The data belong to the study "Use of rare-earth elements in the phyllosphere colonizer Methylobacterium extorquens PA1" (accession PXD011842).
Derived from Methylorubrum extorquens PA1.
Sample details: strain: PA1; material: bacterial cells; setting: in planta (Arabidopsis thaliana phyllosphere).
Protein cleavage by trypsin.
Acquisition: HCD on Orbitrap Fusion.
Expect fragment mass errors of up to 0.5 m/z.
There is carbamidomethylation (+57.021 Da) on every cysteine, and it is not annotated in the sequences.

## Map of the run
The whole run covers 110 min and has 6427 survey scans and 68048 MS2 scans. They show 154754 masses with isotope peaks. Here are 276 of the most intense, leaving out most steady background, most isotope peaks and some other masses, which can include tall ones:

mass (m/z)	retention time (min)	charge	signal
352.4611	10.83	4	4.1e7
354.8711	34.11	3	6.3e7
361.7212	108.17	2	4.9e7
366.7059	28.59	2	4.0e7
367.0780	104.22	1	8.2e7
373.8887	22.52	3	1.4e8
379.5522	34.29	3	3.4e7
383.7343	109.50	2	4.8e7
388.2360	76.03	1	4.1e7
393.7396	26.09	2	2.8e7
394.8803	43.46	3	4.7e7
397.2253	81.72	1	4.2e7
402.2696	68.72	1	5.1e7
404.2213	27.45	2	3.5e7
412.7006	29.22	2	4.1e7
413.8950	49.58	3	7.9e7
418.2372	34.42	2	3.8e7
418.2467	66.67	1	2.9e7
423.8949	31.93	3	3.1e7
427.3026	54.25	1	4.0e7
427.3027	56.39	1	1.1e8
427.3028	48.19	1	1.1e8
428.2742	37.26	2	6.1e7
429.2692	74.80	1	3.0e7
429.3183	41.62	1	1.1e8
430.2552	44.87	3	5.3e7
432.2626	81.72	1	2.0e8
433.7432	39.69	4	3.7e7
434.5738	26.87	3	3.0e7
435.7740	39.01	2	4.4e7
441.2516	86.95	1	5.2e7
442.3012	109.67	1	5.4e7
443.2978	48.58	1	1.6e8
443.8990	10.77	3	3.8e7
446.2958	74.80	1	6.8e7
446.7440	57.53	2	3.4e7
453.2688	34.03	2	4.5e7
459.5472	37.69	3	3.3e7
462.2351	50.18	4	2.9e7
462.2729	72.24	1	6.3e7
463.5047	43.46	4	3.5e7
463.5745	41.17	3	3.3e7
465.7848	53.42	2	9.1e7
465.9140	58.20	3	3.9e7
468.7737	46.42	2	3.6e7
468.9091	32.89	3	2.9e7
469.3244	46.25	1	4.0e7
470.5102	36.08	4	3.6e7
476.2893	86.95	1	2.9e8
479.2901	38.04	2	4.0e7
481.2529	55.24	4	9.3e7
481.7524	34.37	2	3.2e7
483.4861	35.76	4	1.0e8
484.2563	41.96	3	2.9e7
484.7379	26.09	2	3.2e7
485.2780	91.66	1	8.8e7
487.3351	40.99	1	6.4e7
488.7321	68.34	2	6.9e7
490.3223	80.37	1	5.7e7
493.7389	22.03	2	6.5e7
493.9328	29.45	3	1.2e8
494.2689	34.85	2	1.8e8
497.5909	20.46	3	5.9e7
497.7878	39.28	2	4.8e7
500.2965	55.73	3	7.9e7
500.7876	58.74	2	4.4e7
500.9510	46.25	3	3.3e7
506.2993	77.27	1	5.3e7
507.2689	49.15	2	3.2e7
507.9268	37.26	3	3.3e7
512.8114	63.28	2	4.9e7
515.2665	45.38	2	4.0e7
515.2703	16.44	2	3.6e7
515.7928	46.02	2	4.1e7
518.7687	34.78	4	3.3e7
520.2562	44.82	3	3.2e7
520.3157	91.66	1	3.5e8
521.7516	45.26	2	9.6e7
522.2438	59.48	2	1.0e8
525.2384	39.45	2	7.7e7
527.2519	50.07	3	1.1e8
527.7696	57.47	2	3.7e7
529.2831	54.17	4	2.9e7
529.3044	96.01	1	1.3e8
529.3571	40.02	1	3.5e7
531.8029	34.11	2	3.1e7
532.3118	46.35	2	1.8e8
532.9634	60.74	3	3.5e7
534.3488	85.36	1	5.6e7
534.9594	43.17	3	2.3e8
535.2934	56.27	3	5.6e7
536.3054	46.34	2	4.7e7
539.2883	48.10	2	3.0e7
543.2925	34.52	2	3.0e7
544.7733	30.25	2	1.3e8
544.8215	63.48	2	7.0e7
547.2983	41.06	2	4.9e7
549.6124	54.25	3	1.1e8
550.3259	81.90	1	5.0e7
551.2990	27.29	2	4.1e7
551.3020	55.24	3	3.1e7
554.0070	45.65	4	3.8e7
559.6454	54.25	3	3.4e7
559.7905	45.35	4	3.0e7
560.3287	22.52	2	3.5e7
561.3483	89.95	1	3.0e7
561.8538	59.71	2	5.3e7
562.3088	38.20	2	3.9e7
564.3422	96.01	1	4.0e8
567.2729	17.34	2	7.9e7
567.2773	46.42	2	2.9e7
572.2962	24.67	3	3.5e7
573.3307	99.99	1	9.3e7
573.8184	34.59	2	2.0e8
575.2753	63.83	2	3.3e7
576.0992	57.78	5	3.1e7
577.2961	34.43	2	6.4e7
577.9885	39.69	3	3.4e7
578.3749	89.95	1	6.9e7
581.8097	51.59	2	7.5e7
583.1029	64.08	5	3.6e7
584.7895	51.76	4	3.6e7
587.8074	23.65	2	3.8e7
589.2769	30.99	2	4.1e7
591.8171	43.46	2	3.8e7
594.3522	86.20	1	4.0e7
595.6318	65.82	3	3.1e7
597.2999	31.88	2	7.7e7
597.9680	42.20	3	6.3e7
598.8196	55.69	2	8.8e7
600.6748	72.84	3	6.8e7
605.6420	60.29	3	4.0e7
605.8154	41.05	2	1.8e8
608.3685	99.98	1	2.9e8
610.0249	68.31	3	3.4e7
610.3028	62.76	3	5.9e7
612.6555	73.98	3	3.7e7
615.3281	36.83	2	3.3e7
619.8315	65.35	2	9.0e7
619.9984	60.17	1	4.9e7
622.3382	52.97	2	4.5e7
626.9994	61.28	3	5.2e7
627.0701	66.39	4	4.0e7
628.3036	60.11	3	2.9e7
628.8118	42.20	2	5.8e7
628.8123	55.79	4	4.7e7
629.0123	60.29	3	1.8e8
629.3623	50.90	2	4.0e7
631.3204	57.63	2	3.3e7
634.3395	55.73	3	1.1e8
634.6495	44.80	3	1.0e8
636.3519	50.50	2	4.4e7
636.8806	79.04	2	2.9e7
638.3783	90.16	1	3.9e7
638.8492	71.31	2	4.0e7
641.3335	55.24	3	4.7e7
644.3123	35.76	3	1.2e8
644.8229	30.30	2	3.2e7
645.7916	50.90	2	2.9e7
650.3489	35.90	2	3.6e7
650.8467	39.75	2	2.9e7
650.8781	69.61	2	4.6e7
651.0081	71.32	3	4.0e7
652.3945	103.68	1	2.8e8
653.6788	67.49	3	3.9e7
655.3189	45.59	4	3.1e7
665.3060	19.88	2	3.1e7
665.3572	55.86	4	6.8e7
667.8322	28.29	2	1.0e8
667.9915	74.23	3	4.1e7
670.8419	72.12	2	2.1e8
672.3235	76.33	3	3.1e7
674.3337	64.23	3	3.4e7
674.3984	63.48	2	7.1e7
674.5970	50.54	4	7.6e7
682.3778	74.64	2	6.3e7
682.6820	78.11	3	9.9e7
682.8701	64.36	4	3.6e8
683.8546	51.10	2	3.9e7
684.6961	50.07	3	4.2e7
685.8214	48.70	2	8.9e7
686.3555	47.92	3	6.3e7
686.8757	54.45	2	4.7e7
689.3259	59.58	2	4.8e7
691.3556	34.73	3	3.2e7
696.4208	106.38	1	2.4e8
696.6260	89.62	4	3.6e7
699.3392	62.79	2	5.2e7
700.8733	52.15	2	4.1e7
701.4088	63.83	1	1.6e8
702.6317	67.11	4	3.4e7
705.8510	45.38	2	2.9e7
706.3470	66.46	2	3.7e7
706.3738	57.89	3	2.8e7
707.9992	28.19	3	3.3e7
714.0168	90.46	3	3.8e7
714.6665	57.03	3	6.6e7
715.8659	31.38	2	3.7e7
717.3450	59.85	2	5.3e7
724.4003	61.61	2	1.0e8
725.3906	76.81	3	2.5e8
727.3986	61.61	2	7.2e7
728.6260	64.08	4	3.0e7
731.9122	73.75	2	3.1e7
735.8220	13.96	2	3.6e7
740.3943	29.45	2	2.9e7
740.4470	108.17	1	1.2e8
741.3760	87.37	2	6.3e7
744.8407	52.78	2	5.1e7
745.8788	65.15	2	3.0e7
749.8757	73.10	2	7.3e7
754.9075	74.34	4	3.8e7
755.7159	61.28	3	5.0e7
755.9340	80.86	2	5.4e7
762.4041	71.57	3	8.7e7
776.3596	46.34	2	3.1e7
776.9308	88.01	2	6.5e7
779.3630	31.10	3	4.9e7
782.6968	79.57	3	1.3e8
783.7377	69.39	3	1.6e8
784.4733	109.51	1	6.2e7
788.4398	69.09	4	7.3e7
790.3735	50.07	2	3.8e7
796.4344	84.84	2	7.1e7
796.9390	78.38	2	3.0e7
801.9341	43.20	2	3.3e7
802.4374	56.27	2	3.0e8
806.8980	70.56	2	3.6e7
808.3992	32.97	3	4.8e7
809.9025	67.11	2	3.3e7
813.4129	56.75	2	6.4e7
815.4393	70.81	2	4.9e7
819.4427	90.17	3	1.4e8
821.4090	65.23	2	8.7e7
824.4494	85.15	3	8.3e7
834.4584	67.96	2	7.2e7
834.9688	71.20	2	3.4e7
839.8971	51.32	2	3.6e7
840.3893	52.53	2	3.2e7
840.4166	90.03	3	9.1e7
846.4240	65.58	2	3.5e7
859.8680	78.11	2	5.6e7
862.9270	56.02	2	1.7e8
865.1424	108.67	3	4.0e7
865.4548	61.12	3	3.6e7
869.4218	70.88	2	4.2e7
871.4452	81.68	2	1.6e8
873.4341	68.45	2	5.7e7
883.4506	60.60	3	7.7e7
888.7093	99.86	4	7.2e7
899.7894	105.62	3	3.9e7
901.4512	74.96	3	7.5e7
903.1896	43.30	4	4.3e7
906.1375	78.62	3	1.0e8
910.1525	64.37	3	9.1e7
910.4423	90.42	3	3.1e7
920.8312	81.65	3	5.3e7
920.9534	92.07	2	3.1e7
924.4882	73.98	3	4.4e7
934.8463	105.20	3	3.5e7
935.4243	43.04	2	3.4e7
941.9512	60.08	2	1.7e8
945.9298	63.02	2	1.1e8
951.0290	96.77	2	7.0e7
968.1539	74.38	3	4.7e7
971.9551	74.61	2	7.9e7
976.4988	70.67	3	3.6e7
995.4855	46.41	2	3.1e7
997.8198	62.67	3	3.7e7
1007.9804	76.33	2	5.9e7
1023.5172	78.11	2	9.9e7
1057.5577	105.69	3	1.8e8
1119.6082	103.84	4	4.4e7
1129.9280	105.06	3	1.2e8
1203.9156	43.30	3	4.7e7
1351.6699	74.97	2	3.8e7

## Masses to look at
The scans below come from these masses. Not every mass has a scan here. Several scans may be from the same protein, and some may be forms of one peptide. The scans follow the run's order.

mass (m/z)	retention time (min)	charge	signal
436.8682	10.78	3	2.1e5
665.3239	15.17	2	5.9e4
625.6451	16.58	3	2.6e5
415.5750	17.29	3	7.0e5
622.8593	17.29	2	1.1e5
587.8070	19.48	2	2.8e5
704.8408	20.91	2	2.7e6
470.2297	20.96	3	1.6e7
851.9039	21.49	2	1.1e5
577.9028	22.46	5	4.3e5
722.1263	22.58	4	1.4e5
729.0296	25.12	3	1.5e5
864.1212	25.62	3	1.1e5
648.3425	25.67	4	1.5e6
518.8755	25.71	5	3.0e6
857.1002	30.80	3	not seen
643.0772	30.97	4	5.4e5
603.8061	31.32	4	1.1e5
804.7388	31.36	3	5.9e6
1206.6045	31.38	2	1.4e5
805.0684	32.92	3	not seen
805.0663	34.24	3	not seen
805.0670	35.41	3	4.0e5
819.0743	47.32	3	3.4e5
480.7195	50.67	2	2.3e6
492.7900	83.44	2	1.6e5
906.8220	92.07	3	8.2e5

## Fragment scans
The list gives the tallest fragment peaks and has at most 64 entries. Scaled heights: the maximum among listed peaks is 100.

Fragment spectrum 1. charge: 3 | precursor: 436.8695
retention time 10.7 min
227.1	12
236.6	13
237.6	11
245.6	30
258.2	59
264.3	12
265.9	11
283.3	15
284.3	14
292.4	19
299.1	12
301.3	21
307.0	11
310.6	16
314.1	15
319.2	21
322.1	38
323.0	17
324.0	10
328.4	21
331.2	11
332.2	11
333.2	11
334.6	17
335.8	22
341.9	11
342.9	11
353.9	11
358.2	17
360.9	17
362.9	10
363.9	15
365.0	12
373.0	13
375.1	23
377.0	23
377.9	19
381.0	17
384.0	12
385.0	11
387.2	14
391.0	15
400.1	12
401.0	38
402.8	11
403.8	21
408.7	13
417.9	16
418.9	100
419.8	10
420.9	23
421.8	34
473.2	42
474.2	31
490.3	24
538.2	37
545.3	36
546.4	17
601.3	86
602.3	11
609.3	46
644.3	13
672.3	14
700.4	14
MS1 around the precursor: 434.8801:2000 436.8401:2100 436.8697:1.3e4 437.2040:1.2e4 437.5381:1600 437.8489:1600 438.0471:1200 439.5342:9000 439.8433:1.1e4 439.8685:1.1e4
Fragment annotation:
* 322.1 = y_2
* 538.2 = y_4
* 609.3 = y_5
* 418.9 = y_7^2+
* 358.2 = b_3
* 473.2 = b_4
* 601.3 = b_5
* 301.3 = b_5^2+
* 700.4 = b_6
* 602.3 = b_5 isotope
Candidates, best first:
  SRNDQVATDM(ox)R [0.90]

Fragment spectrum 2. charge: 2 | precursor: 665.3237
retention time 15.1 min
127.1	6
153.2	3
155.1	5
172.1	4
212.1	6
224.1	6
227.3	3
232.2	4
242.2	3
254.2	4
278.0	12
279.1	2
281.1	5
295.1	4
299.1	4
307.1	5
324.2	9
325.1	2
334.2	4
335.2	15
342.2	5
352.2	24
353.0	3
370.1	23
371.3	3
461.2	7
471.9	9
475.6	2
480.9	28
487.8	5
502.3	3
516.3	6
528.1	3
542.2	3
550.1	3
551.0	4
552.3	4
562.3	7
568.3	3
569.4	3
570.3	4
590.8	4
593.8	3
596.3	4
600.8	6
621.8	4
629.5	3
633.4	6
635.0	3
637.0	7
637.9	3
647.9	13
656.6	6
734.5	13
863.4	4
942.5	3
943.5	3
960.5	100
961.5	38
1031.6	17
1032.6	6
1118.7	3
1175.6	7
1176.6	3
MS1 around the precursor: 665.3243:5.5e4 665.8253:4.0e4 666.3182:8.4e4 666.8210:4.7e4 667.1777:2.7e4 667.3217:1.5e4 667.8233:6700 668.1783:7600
Fragment annotation:
* 232.2 = y_2
* 461.2 = y_4
* 562.3 = y_5
* 633.4 = y_6
* 734.5 = y_7
* 863.4 = y_8
* 960.5 = y_9
* 480.9 = y_9^2+
* 1031.6 = y_10
* 516.3 = y_10^2+
* 1118.7 = y_11
* 1175.6 = y_12
* 637.0 = y_13^2+
* 155.1 = b_2
* 212.1 = b_3
* 299.1 = b_4
* 370.1 = b_5
* 596.3 = b_7
* 471.9 = y_9-H2O^2+
* 281.1 = b_4-H2O
* 352.2 = b_5-H2O
* 127.1 = a_2
* 568.3 = a_7
* 353.0 = b_5-H2O isotope
* 371.3 = b_5 isotope
* 961.5 = y_9 isotope
* 1032.6 = y_10 isotope
* 1176.6 = y_12 isotope
Candidates, best first:
  GPGSAPETATTQGR [0.99]

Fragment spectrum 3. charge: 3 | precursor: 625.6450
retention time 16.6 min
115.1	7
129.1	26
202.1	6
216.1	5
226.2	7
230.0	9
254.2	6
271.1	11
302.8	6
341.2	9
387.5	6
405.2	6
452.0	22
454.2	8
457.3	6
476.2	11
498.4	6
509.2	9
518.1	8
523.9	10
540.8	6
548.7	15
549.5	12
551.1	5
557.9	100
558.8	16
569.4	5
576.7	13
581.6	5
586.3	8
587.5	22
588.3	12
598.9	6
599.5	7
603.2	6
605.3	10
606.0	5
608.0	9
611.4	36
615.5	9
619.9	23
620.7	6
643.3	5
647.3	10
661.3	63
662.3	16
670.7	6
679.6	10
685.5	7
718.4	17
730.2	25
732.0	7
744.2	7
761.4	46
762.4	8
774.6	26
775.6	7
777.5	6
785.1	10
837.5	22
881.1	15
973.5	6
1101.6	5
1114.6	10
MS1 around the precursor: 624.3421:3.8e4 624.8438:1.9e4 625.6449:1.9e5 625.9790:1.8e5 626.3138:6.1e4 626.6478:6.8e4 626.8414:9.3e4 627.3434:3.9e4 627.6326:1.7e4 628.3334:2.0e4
Fragment annotation:
* 405.2 = y_4
* 476.2 = y_5
* 302.8 = y_6^2+
* 661.3 = y_7
* 452.0 = y_9^2+
* 509.2 = y_10^2+
* 1114.6 = y_11
* 557.9 = y_11^2+
* 615.5 = y_12^2+
* 679.6 = y_13^2+
* 730.2 = y_14^2+
* 837.5 = y_16^2+
* 881.1 = y_17^2+
* 115.1 = b_1
* 202.1 = b_2
* 518.1 = b_5
* 761.4 = b_7
* 973.5 = b_9
* 1101.6 = b_10
* 608.0 = b_11^2+
* 129.1 = y_1-H2O
* 216.1 = y_2-H2O
* 586.3 = y_6-H2O
* 643.3 = y_7-H2O
* 785.1 = y_15-H2O^2+
* 271.1 = b_3-H2O
* 744.2 = b_7-NH3
* 598.9 = b_11-H2O^2+
* 619.9 = precursor-H2O^3+
* 662.3 = y_7 isotope
* 762.4 = b_7 isotope
Candidates, best first:
  (carb)-ASSQTKDPDKIGQAGNSK [0.80]

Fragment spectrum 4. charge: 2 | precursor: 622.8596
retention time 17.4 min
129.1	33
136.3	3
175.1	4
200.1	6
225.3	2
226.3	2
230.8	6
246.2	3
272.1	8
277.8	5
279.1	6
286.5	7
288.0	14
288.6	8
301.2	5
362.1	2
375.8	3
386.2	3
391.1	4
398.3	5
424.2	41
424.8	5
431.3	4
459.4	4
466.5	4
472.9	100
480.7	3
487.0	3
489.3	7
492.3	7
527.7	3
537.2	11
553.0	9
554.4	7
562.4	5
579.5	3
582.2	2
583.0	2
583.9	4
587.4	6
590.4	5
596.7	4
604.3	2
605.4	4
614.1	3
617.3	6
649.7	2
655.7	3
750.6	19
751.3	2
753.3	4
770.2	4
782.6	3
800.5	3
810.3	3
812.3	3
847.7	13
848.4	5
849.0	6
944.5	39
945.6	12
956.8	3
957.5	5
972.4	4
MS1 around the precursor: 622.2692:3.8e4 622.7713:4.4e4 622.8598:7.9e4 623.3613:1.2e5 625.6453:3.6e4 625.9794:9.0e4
Fragment annotation:
* 175.1 = y_1
* 554.4 = y_5
* 750.6 = y_7
* 847.7 = y_8
* 424.2 = y_8^2+
* 944.5 = y_9
* 472.9 = y_9^2+
* 537.2 = y_10^2+
* 301.2 = b_3
* 398.3 = b_4
* 956.8 = b_10
* 288.0 = b_6-H2O^2+
* 945.6 = y_9 isotope
Candidates, best first:
  TAKPPPVPPANR [0.99]

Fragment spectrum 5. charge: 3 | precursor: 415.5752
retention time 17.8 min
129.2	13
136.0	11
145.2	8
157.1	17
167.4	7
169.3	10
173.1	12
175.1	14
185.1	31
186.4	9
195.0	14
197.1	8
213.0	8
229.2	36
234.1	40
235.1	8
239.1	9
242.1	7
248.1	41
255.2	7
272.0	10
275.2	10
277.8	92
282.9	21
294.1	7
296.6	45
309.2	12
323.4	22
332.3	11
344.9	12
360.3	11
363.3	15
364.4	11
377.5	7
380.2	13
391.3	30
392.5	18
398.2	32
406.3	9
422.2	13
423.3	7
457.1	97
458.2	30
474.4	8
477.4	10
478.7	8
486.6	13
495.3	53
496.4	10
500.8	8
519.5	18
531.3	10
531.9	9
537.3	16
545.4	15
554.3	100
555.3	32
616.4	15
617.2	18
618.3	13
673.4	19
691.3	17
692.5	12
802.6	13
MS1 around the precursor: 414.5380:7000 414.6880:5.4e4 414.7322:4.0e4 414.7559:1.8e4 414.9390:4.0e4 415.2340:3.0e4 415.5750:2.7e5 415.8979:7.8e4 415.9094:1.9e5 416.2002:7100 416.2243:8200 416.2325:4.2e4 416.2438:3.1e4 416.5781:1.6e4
Same neutral mass as scan 4, at another charge and at about the same time. The peaks in common include that scan's b_4, y_1 and y_5.
Fragment annotation:
* 175.1 = y_1
* 360.3 = y_3
* 457.1 = y_4
* 229.2 = y_4^2+
* 554.3 = y_5
* 277.8 = y_5^2+
* 173.1 = b_2
* 398.2 = b_4
* 495.3 = b_5
* 248.1 = b_5^2+
* 296.6 = b_6^2+
* 691.3 = b_7
* 478.7 = b_10^2+
* 380.2 = b_4-H2O
* 458.2 = y_4 isotope
* 496.4 = b_5 isotope
* 555.3 = y_5 isotope
Candidates, best first:
  TAKPPPVPPANR [0.99]

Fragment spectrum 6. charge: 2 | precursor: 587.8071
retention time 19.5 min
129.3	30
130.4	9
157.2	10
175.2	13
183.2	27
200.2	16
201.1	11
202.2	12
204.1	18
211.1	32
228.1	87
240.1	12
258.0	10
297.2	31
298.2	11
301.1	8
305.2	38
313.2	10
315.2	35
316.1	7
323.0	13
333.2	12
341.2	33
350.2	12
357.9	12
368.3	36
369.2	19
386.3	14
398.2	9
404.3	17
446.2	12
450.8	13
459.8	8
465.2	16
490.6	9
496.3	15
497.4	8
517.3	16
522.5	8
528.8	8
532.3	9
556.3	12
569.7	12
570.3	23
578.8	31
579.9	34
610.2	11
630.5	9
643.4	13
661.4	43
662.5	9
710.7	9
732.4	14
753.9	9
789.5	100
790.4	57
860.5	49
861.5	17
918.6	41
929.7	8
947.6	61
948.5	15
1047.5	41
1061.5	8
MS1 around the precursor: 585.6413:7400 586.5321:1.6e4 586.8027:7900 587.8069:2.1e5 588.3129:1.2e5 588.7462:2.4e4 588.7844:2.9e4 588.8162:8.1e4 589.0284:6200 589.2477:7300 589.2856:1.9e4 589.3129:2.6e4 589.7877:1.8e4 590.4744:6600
Fragment annotation:
* 204.1 = y_2
* 305.2 = y_3
* 404.3 = y_4
* 532.3 = y_5
* 661.4 = y_6
* 732.4 = y_7
* 789.5 = y_8
* 860.5 = y_9
* 947.6 = y_10
* 1061.5 = y_11
* 228.1 = b_2
* 315.2 = b_3
* 643.4 = b_7
* 929.7 = y_10-H2O
* 522.5 = y_11-H2O^2+
* 211.1 = b_2-NH3
* 297.2 = b_3-H2O
* 368.3 = b_4-H2O
* 496.3 = b_6-H2O
* 200.2 = a_2
* 386.3 = b_4 or y_4-H2O
* 578.8 = precursor-H2O^2+
* 662.5 = y_6 isotope
* 790.4 = y_8 isotope
* 861.5 = y_9 isotope
* 948.5 = y_10 isotope
Candidates, best first:
  LNSAGAEQVTGK [0.99]

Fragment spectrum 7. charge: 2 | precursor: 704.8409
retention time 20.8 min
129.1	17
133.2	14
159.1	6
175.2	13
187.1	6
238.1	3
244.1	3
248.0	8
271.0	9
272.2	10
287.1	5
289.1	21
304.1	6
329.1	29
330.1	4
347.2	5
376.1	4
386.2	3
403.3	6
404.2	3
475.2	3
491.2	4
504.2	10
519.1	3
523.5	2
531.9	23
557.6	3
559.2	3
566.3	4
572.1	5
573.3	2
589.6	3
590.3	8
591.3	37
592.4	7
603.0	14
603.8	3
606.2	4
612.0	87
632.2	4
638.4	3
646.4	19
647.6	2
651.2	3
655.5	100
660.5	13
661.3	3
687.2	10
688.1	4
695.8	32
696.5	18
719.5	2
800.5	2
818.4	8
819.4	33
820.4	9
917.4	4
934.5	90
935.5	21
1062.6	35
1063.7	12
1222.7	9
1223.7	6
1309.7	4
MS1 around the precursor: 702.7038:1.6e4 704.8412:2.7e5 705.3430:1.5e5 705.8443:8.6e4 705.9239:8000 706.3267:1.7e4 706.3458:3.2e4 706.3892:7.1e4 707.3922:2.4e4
Fragment annotation:
* 175.2 = y_1
* 304.1 = y_2
* 403.3 = y_3
* 504.2 = y_4
* 591.3 = y_5
* 819.4 = y_7
* 934.5 = y_8
* 1062.6 = y_9
* 531.9 = y_9^2+
* 1222.7 = y_10
* 612.0 = y_10^2+
* 1309.7 = y_11
* 655.5 = y_11^2+
* 187.1 = b_2
* 347.2 = b_3
* 475.2 = b_4
* 590.3 = b_5
* 818.4 = b_7
* 287.1 = y_2-NH3
* 386.2 = y_3-NH3
* 917.4 = y_8-NH3
* 603.0 = y_10-H2O^2+
* 646.4 = y_11-H2O^2+
* 329.1 = b_3-H2O
* 687.2 = b_6-H2O
* 800.5 = b_7-H2O
* 159.1 = a_2
* 695.8 = precursor-H2O^2+
* 592.4 = y_5 isotope
* 688.1 = b_6-H2O isotope
* 820.4 = y_7 isotope
* 935.5 = y_8 isotope
* 1063.7 = y_9 isotope
* 1223.7 = y_10 isotope
Candidates, best first:
  VSCKDDISTVER [0.99]

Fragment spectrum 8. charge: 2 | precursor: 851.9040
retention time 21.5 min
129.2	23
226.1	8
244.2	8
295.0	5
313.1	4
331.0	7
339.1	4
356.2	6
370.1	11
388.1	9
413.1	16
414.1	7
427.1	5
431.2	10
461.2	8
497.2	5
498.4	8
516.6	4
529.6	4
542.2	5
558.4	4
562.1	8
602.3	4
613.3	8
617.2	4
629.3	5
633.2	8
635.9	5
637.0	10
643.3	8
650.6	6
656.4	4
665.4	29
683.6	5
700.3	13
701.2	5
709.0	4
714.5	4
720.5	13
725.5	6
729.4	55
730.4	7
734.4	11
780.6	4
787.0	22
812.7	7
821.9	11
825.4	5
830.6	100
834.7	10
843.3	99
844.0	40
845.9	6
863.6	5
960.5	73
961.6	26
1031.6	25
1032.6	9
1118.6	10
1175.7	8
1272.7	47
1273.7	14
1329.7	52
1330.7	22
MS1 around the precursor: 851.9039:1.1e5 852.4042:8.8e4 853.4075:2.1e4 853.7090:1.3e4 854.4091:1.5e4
Compared with scan 2, the neutral mass is about 373.16 Da heavier. The peaks in common include scan 2's y_6, y_7, y_8, y_9, y_10, y_11, y_12 and y_13^2+.
Fragment annotation:
* 461.2 = y_4
* 633.2 = y_6
* 734.4 = y_7
* 863.6 = y_8
* 960.5 = y_9
* 1031.6 = y_10
* 1118.6 = y_11
* 1175.7 = y_12
* 1272.7 = y_13
* 637.0 = y_13^2+
* 1329.7 = y_14
* 665.4 = y_14^2+
* 729.4 = y_15^2+
* 787.0 = y_16^2+
* 431.2 = b_4
* 720.5 = y_15-H2O^2+
* 356.2 = b_3-H2O
* 413.1 = b_4-H2O
* 725.5 = b_8-H2O
* 843.3 = precursor-H2O^2+
* 961.6 = y_9 isotope
* 1032.6 = y_10 isotope
* 1273.7 = y_13 isotope
* 1330.7 = y_14 isotope
Candidates, best first:
  (carb)-SDKGPGSAPETATTQGR [0.80]

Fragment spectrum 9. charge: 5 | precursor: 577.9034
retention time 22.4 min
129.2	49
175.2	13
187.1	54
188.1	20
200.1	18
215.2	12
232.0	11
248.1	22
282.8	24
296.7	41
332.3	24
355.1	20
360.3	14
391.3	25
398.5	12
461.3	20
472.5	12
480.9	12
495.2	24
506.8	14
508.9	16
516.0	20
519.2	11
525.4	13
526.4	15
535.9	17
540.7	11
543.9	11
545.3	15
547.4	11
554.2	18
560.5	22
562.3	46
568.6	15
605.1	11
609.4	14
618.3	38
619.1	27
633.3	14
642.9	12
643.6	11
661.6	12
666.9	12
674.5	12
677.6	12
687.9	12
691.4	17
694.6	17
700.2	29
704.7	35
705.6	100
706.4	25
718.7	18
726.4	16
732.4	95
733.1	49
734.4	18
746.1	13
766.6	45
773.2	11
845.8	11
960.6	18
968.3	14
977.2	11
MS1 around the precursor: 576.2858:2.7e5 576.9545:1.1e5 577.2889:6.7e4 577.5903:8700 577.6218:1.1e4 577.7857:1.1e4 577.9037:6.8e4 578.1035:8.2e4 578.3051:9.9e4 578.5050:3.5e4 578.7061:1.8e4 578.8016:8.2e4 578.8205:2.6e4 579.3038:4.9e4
Against scan 2, this peptide measures about 1555.85 Da heavier. Recurring here: scan 2's y_2, y_4, y_5, y_6, y_7 and y_9.
Fragment annotation:
* 175.2 = y_1
* 232.0 = y_2
* 360.3 = y_3
* 461.3 = y_4
* 562.3 = y_5
* 633.3 = y_6
* 734.4 = y_7
* 960.6 = y_9
* 700.2 = y_21^3+
* 732.4 = y_22^3+
* 495.2 = b_5
* 248.1 = b_5^2+
* 296.7 = b_6^2+
* 691.4 = b_7
* 535.9 = b_11^2+
* 545.3 = y_5-NH3
Candidates, best first:
  TAKPPPVPPANRSDKGPGSAPETATTQGR [0.99]

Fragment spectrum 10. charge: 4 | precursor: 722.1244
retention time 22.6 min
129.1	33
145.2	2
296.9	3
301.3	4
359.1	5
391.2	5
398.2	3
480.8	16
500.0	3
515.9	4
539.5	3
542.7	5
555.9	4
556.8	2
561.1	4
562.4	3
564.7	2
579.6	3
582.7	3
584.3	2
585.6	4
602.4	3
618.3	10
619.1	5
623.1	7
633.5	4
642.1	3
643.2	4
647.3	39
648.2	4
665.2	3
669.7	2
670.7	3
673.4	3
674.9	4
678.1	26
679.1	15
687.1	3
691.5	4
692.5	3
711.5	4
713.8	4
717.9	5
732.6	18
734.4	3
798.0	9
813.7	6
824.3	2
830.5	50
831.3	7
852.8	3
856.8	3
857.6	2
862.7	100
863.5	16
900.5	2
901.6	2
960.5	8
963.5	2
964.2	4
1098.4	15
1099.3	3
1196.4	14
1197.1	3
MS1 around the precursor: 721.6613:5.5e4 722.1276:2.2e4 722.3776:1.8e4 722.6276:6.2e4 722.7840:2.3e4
The same neutral mass as scan 9, at another charge and at about the same time. Shared peaks include that scan's b_7, y_5, y_6, y_7, y_9 and y_22^3+.
Fragment annotation:
* 562.4 = y_5
* 633.5 = y_6
* 734.4 = y_7
* 960.5 = y_9
* 1098.4 = y_22^2+
* 732.6 = y_22^3+
* 1196.4 = y_24^2+
* 798.0 = y_24^3+
* 862.7 = y_26^3+
* 301.3 = b_3
* 398.2 = b_4
* 691.5 = b_7
* 145.2 = a_2
* 480.8 = y_9^2+ or y_15-H2O^3+
* 830.5 = y_17^2+ or y_25^3+
Candidates, best first:
  TAKPPPVPPANRSDKGPGSAPETATTQGR [0.90]

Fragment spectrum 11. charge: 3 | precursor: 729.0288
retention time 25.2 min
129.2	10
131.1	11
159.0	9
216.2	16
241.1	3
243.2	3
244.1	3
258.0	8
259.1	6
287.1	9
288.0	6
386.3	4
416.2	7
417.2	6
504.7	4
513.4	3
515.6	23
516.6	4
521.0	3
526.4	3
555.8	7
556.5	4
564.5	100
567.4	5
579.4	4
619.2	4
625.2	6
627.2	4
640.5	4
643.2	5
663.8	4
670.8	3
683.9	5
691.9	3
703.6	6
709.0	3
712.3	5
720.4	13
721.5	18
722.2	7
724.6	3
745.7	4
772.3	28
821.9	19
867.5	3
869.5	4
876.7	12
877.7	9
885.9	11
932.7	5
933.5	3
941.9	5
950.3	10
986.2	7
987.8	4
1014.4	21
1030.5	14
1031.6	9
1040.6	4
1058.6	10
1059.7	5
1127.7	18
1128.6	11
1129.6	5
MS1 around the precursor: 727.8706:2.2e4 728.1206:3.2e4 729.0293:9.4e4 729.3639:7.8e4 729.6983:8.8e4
Fragment annotation:
* 619.2 = y_6
* 720.4 = y_7
* 1030.5 = y_11
* 1127.7 = y_12
* 564.5 = y_12^2+
* 721.5 = y_15^2+
* 772.3 = y_16^2+
* 821.9 = y_17^2+
* 885.9 = y_18^2+
* 950.3 = y_19^2+
* 1014.4 = y_21^2+
* 216.2 = b_3
* 287.1 = b_4
* 416.2 = b_5
* 643.2 = b_7
* 1058.6 = b_11
* 129.2 = y_1-H2O
* 131.1 = a_2
* 1031.6 = y_11 isotope
* 1059.7 = b_11 isotope
* 1128.6 = y_12 isotope
Candidates, best first:
  SAGAEQVTGKEPPGGVTSSNSPK [0.99]

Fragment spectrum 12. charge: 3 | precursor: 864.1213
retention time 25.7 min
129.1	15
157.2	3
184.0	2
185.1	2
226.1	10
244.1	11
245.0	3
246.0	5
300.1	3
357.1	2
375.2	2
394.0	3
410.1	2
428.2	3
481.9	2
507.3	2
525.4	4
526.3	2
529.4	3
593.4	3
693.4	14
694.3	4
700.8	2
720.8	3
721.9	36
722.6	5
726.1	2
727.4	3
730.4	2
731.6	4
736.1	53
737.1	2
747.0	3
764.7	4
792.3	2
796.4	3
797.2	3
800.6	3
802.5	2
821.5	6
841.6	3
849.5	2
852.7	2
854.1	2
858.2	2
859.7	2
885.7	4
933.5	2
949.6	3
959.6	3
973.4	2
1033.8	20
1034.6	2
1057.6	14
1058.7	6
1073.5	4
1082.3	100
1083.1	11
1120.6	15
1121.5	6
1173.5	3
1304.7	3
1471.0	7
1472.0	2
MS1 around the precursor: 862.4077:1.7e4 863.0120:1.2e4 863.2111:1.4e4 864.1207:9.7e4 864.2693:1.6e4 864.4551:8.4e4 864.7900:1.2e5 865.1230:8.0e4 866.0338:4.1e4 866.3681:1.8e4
Fragment annotation:
* 246.0 = y_2
* 375.2 = y_3
* 1057.6 = y_10
* 593.4 = y_11^2+
* 1471.0 = y_14
* 736.1 = y_14^2+
* 885.7 = y_17^2+
* 949.6 = y_19^2+
* 1033.8 = y_21^2+
* 1082.3 = y_22^2+
* 721.9 = y_22^3+
* 185.1 = b_2
* 300.1 = b_3
* 428.2 = b_4
* 525.4 = b_5
* 693.4 = b_7
* 821.5 = b_9
* 1120.6 = b_12
* 1304.7 = b_14
* 694.3 = b_7 isotope
* 1058.7 = y_10 isotope
* 1121.5 = b_12 isotope
* 1472.0 = y_14 isotope
Candidates, best first:
  ALDKPPAGAPSDPSTKPTKAGVEEAR [0.99]

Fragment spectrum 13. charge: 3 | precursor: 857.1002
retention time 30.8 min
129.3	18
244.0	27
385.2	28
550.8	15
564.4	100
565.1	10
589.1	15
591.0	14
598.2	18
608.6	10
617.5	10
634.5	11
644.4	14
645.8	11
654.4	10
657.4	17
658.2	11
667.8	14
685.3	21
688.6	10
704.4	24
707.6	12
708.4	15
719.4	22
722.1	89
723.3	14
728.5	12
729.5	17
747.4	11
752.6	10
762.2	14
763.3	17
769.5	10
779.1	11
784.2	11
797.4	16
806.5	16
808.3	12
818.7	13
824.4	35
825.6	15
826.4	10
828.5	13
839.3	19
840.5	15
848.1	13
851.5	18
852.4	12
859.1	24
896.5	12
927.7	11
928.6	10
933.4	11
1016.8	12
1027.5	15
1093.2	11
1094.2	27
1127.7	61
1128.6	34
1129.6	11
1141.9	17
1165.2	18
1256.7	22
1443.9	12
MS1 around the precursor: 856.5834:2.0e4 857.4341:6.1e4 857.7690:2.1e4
Against scan 11, the neutral mass is about 384.21 Da heavier. Shared peaks include scan 11's y_12 and y_12^2+. Moved by the same mass: that scan's b_7 to 1027.5 (b_10 here).
Fragment annotation:
* 244.0 = y_2
* 933.4 = y_10
* 1127.7 = y_12
* 564.4 = y_12^2+
* 1256.7 = y_13
* 591.0 = y_18^3+
* 1093.2 = y_23^2+
* 385.2 = b_3
* 1027.5 = b_10
* 722.1 = b_14^2+
* 617.5 = b_19^3+
* 654.4 = b_7-NH3
* 657.4 = b_13^2+ or y_20^3+
Candidates, best first:
  RLN(deam)SAGAEQVTGKEPPGGVTSSNSPK [0.85]

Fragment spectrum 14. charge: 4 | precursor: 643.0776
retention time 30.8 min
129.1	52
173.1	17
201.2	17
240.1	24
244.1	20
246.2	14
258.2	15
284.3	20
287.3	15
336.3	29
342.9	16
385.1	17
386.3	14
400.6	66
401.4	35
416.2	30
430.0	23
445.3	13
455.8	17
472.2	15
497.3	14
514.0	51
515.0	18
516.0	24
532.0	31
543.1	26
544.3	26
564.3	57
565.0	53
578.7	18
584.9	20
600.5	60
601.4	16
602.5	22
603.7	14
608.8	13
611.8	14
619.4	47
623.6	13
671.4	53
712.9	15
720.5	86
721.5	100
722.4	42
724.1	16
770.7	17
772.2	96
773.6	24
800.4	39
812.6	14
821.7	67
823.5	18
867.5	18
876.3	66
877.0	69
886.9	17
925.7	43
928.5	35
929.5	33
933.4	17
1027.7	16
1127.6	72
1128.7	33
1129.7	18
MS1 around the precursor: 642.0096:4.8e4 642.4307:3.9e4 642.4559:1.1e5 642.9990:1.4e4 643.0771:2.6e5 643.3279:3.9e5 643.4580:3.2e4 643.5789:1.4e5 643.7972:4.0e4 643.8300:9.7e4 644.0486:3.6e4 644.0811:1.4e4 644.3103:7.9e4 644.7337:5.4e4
The same neutral mass as scan 13, at another charge and at about the same time. Shared peaks include scan 13's b_3, b_10, y_2, y_10 and y_12.
Fragment annotation:
* 244.1 = y_2
* 445.3 = y_4
* 532.0 = y_5
* 619.4 = y_6
* 720.5 = y_7
* 933.4 = y_10
* 516.0 = y_11^2+
* 1127.6 = y_12
* 721.5 = y_15^2+
* 772.2 = y_16^2+
* 821.7 = y_17^2+
* 385.1 = b_3
* 472.2 = b_4
* 600.5 = b_6
* 671.4 = b_7
* 336.3 = b_7^2+
* 800.4 = b_8
* 400.6 = b_8^2+
* 928.5 = b_9
* 1027.7 = b_10
* 565.0 = b_11^2+
* 770.7 = b_15^2+
* 876.3 = b_18^2+
* 925.7 = b_19^2+
* 812.6 = y_17-H2O^2+
* 129.1 = a_1 or y_1-H2O
* 601.4 = b_6 isotope
Candidates, best first:
  RLN(deam)SAGAEQVTGKEPPGGVTSSNSPK [0.95]

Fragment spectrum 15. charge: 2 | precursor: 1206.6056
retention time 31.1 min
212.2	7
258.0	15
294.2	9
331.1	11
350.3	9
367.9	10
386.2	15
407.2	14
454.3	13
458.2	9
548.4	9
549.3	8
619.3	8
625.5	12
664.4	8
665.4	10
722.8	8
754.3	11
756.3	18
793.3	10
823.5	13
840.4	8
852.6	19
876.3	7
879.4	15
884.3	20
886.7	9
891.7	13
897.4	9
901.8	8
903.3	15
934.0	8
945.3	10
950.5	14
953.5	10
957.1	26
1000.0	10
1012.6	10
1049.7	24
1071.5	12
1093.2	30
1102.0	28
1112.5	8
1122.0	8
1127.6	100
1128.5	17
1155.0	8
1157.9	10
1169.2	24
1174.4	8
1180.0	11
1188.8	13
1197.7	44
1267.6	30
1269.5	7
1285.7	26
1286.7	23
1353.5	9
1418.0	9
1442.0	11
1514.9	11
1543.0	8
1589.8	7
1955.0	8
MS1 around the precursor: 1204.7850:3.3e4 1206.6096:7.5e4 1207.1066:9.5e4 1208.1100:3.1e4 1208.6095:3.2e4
Against scan 11, the neutral mass is about 227.13 Da heavier. The peaks in common include that scan's y_6, y_12 and y_19^2+. Shifted by that mass: that scan's b_11 to 1285.7 (b_13 here).
Fragment annotation:
* 331.1 = y_3
* 619.3 = y_6
* 876.3 = y_9
* 1127.6 = y_12
* 1442.0 = y_15
* 1543.0 = y_16
* 950.5 = y_19^2+
* 1049.7 = y_22^2+
* 1093.2 = y_23^2+
* 386.2 = b_4
* 1285.7 = b_13
* 1012.6 = y_11-H2O
* 625.5 = b_7-H2O
* 754.3 = b_8-NH3
* 852.6 = b_9-H2O
* 953.5 = b_10-H2O
* 1267.6 = b_13-H2O
* 1197.7 = precursor-H2O^2+
* 1128.5 = y_12 isotope
* 1286.7 = b_13 isotope
Candidates, best first:
  LNSAGAEQVTGKEPPGGVTSSNSPK [0.90]

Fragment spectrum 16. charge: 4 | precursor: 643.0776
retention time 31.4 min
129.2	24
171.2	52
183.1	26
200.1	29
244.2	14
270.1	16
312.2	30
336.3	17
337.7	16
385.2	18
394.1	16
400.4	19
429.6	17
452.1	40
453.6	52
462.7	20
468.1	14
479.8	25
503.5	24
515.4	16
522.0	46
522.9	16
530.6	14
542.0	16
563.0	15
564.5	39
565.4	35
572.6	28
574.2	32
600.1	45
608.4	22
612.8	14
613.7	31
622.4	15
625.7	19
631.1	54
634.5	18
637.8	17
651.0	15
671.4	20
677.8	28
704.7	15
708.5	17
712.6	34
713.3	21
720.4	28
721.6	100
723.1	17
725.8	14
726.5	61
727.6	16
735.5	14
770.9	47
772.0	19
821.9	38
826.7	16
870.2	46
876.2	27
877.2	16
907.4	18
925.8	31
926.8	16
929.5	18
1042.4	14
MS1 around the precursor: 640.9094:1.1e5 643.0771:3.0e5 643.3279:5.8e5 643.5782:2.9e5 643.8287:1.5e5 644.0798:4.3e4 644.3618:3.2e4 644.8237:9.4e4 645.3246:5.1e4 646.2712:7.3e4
The same precursor as scan 14. Shared peaks include scan 14's b_3, b_6, b_7^2+, b_19^2+, y_2 and y_17^2+.
Fragment annotation:
* 244.2 = y_2
* 876.2 = y_9
* 821.9 = y_17^2+
* 270.1 = b_2
* 385.2 = b_3
* 600.1 = b_6
* 336.3 = b_7^2+
* 925.8 = b_19^2+
* 564.5 = b_11^2+ or y_12^2+
* 721.6 = y_15^2+ or b_14^2+
* 877.2 = y_9 isotope
Candidates, best first:
  RLN(deam)SAGAEQVTGKEPPGGVTSSNSPK [0.95]

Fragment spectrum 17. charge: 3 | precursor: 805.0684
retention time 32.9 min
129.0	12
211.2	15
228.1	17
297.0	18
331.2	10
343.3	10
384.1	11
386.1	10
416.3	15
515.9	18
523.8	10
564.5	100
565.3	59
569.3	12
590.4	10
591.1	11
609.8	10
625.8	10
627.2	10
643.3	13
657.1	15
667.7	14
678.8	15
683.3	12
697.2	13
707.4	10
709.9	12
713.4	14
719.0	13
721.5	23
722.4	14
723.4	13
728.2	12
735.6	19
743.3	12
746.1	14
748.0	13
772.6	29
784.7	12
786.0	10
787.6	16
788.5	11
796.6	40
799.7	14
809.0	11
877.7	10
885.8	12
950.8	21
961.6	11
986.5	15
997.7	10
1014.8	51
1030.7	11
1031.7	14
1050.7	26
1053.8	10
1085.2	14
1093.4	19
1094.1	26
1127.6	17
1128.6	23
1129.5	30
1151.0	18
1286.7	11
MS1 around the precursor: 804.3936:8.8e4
Relative to scan 15, the neutral mass is about 0.99 Da heavier. Shared peaks include scan 15's b_4, y_3 and y_19^2+.
Fragment annotation:
* 331.2 = y_3
* 721.5 = y_7
* 1128.6 = y_12
* 564.5 = y_12^2+
* 772.6 = y_16^2+
* 885.8 = y_18^2+
* 950.8 = y_19^2+
* 986.5 = y_20^2+
* 1014.8 = y_21^2+
* 1151.0 = y_24^2+
* 228.1 = b_2
* 386.1 = b_4
* 129.0 = y_1-H2O
* 643.3 = b_7 or b_13^2+
* 722.4 = y_7 isotope
Candidates, best first:
  LNSAGAEQVTGKEPPGGVTSSN(deam)SPK [0.85]
  LNSAGAEQ(deam)VTGKEPPGGVTSSNSPK [0.05]
Same sequence; the site is what is uncertain.

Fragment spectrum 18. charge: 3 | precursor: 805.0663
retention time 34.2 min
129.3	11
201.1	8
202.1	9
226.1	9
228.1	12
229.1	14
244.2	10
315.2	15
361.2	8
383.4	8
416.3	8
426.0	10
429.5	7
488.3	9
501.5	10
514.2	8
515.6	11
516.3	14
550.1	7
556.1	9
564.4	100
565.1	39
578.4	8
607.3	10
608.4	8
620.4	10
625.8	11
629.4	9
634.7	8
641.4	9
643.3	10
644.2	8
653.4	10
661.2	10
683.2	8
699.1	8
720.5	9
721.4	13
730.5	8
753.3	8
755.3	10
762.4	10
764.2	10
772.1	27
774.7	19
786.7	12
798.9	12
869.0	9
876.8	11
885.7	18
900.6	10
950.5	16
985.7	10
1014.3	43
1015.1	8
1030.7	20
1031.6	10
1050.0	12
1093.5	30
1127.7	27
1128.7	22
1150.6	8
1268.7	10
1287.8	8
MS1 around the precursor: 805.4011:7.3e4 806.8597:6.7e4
The same precursor as scan 17. The peaks in common include that scan's b_2, y_7, y_12^2+, y_19^2+ and y_24^2+.
Fragment annotation:
* 244.2 = y_2
* 620.4 = y_6
* 721.4 = y_7
* 361.2 = y_7^2+
* 564.4 = y_12^2+
* 629.4 = y_13^2+
* 950.5 = y_19^2+
* 1014.3 = y_21^2+
* 1050.0 = y_22^2+
* 1093.5 = y_23^2+
* 1150.6 = y_24^2+
* 228.1 = b_2
* 315.2 = b_3
* 514.2 = b_6
* 753.3 = b_8-H2O
* 516.3 = y_5-NH3 or y_11^2+
* 643.3 = b_7 or b_13^2+
Candidates, best first:
  LNSAGAEQVTGKEPPGGVTSSN(deam)SPK [0.80]
  LNSAGAEQ(deam)VTGKEPPGGVTSSNSPK [0.05]
Same sequence; the site is what is uncertain.

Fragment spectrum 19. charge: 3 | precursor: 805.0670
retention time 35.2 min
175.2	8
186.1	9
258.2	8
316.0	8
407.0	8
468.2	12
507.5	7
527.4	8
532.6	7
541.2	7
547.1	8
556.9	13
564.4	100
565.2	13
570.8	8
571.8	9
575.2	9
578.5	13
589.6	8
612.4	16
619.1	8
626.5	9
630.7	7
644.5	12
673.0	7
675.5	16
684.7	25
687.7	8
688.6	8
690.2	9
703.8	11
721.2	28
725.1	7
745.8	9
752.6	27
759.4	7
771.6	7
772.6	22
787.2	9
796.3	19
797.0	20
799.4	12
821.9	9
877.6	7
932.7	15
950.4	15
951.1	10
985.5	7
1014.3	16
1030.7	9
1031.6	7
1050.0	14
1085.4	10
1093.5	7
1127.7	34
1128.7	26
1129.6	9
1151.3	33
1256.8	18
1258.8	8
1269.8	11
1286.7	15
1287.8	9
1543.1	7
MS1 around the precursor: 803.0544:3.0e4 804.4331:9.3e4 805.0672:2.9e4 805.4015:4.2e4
Relative to scan 15, the neutral mass is about 0.98 Da heavier. Shared peaks include scan 15's y_12, y_16, y_19^2+, y_22^2+ and y_23^2+.
Fragment annotation:
* 532.6 = y_5
* 1030.7 = y_11
* 1127.7 = y_12
* 564.4 = y_12^2+
* 1256.8 = y_13
* 1543.1 = y_16
* 821.9 = y_17^2+
* 950.4 = y_19^2+
* 1014.3 = y_21^2+
* 1050.0 = y_22^2+
* 1093.5 = y_23^2+
* 644.5 = b_7
* 1286.7 = b_13
* 626.5 = b_7-H2O
* 932.7 = b_20-H2O^2+
* 799.4 = precursor-H2O^3+
* 1031.6 = y_11 isotope
* 1128.7 = y_12 isotope
* 1287.8 = b_13 isotope
Candidates, best first:
  LN(deam)SAGAEQVTGKEPPGGVTSSNSPK [0.85]

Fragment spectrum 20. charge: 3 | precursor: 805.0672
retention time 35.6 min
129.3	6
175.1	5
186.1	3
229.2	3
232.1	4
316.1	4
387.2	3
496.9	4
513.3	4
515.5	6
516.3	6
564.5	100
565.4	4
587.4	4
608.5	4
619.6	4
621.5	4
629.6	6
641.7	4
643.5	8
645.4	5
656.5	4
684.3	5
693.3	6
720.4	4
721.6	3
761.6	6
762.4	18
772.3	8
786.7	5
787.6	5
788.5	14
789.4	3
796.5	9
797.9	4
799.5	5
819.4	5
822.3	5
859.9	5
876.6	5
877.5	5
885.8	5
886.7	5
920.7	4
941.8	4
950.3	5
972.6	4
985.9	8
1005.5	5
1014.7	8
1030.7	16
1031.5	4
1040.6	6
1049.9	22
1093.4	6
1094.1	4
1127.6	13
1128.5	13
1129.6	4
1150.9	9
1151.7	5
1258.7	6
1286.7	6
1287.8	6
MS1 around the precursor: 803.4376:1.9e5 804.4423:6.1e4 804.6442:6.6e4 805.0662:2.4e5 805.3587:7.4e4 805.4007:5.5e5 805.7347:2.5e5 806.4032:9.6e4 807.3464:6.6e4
The same precursor as scan 19 and at about the same time. Shared peaks include that scan's b_13, y_11, y_12, y_12^2+, y_19^2+, y_22^2+ and y_23^2+.
Fragment annotation:
* 720.4 = y_7
* 819.4 = y_8
* 1030.7 = y_11
* 1127.6 = y_12
* 564.5 = y_12^2+
* 885.8 = y_18^2+
* 950.3 = y_19^2+
* 1049.9 = y_22^2+
* 1093.4 = y_23^2+
* 1150.9 = y_24^2+
* 229.2 = b_2
* 387.2 = b_4
* 972.6 = b_10
* 1286.7 = b_13
* 797.9 = b_17^2+
* 129.3 = y_1-H2O
* 772.3 = b_8 or y_16^2+
* 1031.5 = y_11 isotope
Candidates, best first:
  LN(deam)SAGAEQVTGKEPPGGVTSSNSPK [0.90]
  LNSAGAEQ(deam)VTGKEPPGGVTSSNSPK [0.05]
Same sequence; the site is what is uncertain.

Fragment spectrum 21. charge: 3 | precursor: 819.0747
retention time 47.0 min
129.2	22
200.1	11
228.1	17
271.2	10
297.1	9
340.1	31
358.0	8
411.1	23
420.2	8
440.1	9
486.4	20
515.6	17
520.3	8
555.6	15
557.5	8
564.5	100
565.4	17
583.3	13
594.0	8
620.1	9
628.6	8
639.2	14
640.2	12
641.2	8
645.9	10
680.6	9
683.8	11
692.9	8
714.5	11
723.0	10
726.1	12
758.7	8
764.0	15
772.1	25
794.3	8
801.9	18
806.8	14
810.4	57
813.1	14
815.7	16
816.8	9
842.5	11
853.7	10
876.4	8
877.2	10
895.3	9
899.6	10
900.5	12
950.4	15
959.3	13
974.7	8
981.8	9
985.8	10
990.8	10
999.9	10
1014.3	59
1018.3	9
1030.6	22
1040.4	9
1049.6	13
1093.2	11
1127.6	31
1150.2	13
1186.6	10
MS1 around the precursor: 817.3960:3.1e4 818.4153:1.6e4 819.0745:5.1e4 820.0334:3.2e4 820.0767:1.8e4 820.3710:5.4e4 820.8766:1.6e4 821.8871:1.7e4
Relative to scan 15, this peptide measures about 43.01 Da heavier. Recurring here: that scan's y_9, y_12, y_19^2+, y_22^2+ and y_23^2+.
Fragment annotation:
* 876.4 = y_9
* 1030.6 = y_11
* 1127.6 = y_12
* 564.5 = y_12^2+
* 692.9 = y_14^2+
* 772.1 = y_16^2+
* 950.4 = y_19^2+
* 985.8 = y_20^2+
* 1014.3 = y_21^2+
* 1049.6 = y_22^2+
* 1093.2 = y_23^2+
* 1150.2 = y_24^2+
* 271.2 = b_2
* 486.4 = b_5
* 340.1 = b_3-H2O
* 129.2 = a_1 or y_1-H2O
Candidates, best first:
  (carb)-LNSAGAEQVTGKEPPGGVTSSNSPK [0.85]

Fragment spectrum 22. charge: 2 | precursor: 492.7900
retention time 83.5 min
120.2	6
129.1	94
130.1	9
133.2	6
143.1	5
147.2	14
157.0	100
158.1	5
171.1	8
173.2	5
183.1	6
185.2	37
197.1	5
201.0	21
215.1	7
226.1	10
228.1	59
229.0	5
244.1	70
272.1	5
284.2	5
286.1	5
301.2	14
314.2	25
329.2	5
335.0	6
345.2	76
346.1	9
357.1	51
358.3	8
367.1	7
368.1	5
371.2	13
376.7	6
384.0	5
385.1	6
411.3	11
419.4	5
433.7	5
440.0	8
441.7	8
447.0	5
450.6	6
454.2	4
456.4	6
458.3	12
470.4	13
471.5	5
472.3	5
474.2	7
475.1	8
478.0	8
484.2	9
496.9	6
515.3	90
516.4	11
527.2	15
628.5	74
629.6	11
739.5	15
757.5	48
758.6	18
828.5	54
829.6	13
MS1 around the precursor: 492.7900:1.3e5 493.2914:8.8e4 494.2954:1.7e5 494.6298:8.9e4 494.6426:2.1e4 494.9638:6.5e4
Fragment annotation:
* 147.2 = y_1
* 345.2 = y_3
* 458.3 = y_4
* 201.0 = b_2
* 385.1 = b_4
* 527.2 = b_6
* 129.1 = y_1-H2O
* 228.1 = y_2-H2O
* 183.1 = b_2-H2O
* 367.1 = b_4-H2O
Candidates, best first:
  EAPSAAIVVK [0.90]

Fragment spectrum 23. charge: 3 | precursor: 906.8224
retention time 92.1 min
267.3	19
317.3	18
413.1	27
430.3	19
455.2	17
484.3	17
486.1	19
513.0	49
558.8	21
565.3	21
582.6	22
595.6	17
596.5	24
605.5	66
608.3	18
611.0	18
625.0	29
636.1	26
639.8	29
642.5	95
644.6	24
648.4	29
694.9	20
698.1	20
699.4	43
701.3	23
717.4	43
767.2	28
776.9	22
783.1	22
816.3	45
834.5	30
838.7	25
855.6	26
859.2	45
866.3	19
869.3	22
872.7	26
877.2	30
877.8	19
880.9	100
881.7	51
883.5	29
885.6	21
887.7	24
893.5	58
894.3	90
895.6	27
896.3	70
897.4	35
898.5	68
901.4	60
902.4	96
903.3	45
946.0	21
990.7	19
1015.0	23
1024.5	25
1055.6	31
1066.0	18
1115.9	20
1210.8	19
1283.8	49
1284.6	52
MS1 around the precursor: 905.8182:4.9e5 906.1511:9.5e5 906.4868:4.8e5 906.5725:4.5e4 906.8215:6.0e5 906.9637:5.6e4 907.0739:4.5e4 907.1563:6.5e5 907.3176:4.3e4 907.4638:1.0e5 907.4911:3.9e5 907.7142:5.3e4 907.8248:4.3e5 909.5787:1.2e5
Fragment annotation:
* 317.3 = y_3
* 701.3 = y_7
* 1283.8 = y_13
* 642.5 = y_13^2+
* 859.2 = y_26^3+
* 565.3 = b_6
* 636.1 = b_7
* 1024.5 = b_11
* 513.0 = b_11^2+
* 605.5 = b_13^2+
* 608.3 = a_7
* 767.2 = b_16^2+ or b_8
Candidates, best first:
  GSLAHVAMLGSQGILPAEDVAAIEAGLK [0.90]

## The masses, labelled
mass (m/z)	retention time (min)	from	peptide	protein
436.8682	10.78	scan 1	SRNDQVATDM(ox)R	argH
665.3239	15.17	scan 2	GPGSAPETATTQGR	Uncharacterized protein (A0A1S1P242)
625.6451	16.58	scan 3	(carb)-ASSQTKDPDKIGQAGNSK (uncertain)	Uncharacterized protein (A0A1S1P242), if the peptide is right
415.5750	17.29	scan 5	TAKPPPVPPANR	Uncharacterized protein (A0A1S1P242)
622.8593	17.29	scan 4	TAKPPPVPPANR	Uncharacterized protein (A0A1S1P242)
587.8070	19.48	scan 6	LNSAGAEQVTGK	Cell envelope biogenesis protein TolA (A0A1P8QVN2)
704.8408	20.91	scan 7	VSCKDDISTVER	Cell envelope biogenesis protein TolA (A0A1P8QVN2)
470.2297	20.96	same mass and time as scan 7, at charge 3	VSCKDDISTVER	Cell envelope biogenesis protein TolA (A0A1P8QVN2)
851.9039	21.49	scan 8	(carb)-SDKGPGSAPETATTQGR (uncertain)	Uncharacterized protein (A0A1S1P242), if the peptide is right
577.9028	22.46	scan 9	TAKPPPVPPANRSDKGPGSAPETATTQGR	Uncharacterized protein (A0A1S1P242)
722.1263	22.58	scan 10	TAKPPPVPPANRSDKGPGSAPETATTQGR	Uncharacterized protein (A0A1S1P242)
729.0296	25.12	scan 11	SAGAEQVTGKEPPGGVTSSNSPK	Cell envelope biogenesis protein TolA (A0A1P8QVN2)
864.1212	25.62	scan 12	ALDKPPAGAPSDPSTKPTKAGVEEAR	Cell envelope biogenesis protein TolA (A0A1P8QVN2)
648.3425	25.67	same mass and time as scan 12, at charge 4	ALDKPPAGAPSDPSTKPTKAGVEEAR	Cell envelope biogenesis protein TolA (A0A1P8QVN2)
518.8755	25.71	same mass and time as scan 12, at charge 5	ALDKPPAGAPSDPSTKPTKAGVEEAR	Cell envelope biogenesis protein TolA (A0A1P8QVN2)
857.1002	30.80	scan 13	RLN(deam)SAGAEQVTGKEPPGGVTSSNSPK	Cell envelope biogenesis protein TolA (A0A1P8QVN2)
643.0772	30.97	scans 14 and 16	RLN(deam)SAGAEQVTGKEPPGGVTSSNSPK	Cell envelope biogenesis protein TolA (A0A1P8QVN2)
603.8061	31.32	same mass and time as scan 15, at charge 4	LNSAGAEQVTGKEPPGGVTSSNSPK	Cell envelope biogenesis protein TolA (A0A1P8QVN2)
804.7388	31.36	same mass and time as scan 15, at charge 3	LNSAGAEQVTGKEPPGGVTSSNSPK	Cell envelope biogenesis protein TolA (A0A1P8QVN2)
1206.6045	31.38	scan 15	LNSAGAEQVTGKEPPGGVTSSNSPK	Cell envelope biogenesis protein TolA (A0A1P8QVN2)
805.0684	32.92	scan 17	LNSAGAEQVTGKEPPGGVTSSN(deam)SPK (site uncertain)	Cell envelope biogenesis protein TolA (A0A1P8QVN2)
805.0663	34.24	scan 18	LNSAGAEQVTGKEPPGGVTSSN(deam)SPK (site uncertain)	Cell envelope biogenesis protein TolA (A0A1P8QVN2)
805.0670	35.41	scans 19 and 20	LN(deam)SAGAEQVTGKEPPGGVTSSNSPK (site uncertain)	Cell envelope biogenesis protein TolA (A0A1P8QVN2)
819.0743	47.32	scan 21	(carb)-LNSAGAEQVTGKEPPGGVTSSNSPK	Cell envelope biogenesis protein TolA (A0A1P8QVN2)
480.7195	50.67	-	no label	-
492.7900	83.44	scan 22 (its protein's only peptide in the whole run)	EAPSAAIVVK	Flagellar M-ring protein (B7KNB9) (rests on one peptide)
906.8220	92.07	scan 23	GSLAHVAMLGSQGILPAEDVAAIEAGLK	argH

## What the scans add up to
- Scans 1 and 23: 2 peptides of Argininosuccinate lyase (argH, A9W714, Methylorubrum extorquens). These scans cover residues 38-65 and 109-119 of its 463 residues.
- Scans 2, 4, 5, 9 and 10: 3 peptides of Uncharacterized protein (BK022_24935, A0A1S1P242, Methylorubrum extorquens). These scans cover residues 2-30 of its 60 residues. Scans 3 and 8 may belong here too.
- Scans 6, 7, 11, 12, 13, 14, 15, 16, 17, 18, 19, 20 and 21: 6 peptides of Cell envelope biogenesis protein TolA (KEC54_10485, A0A1P8QVN2, Methylorubrum extorquens). These scans cover residues 23-86 of its 119 residues.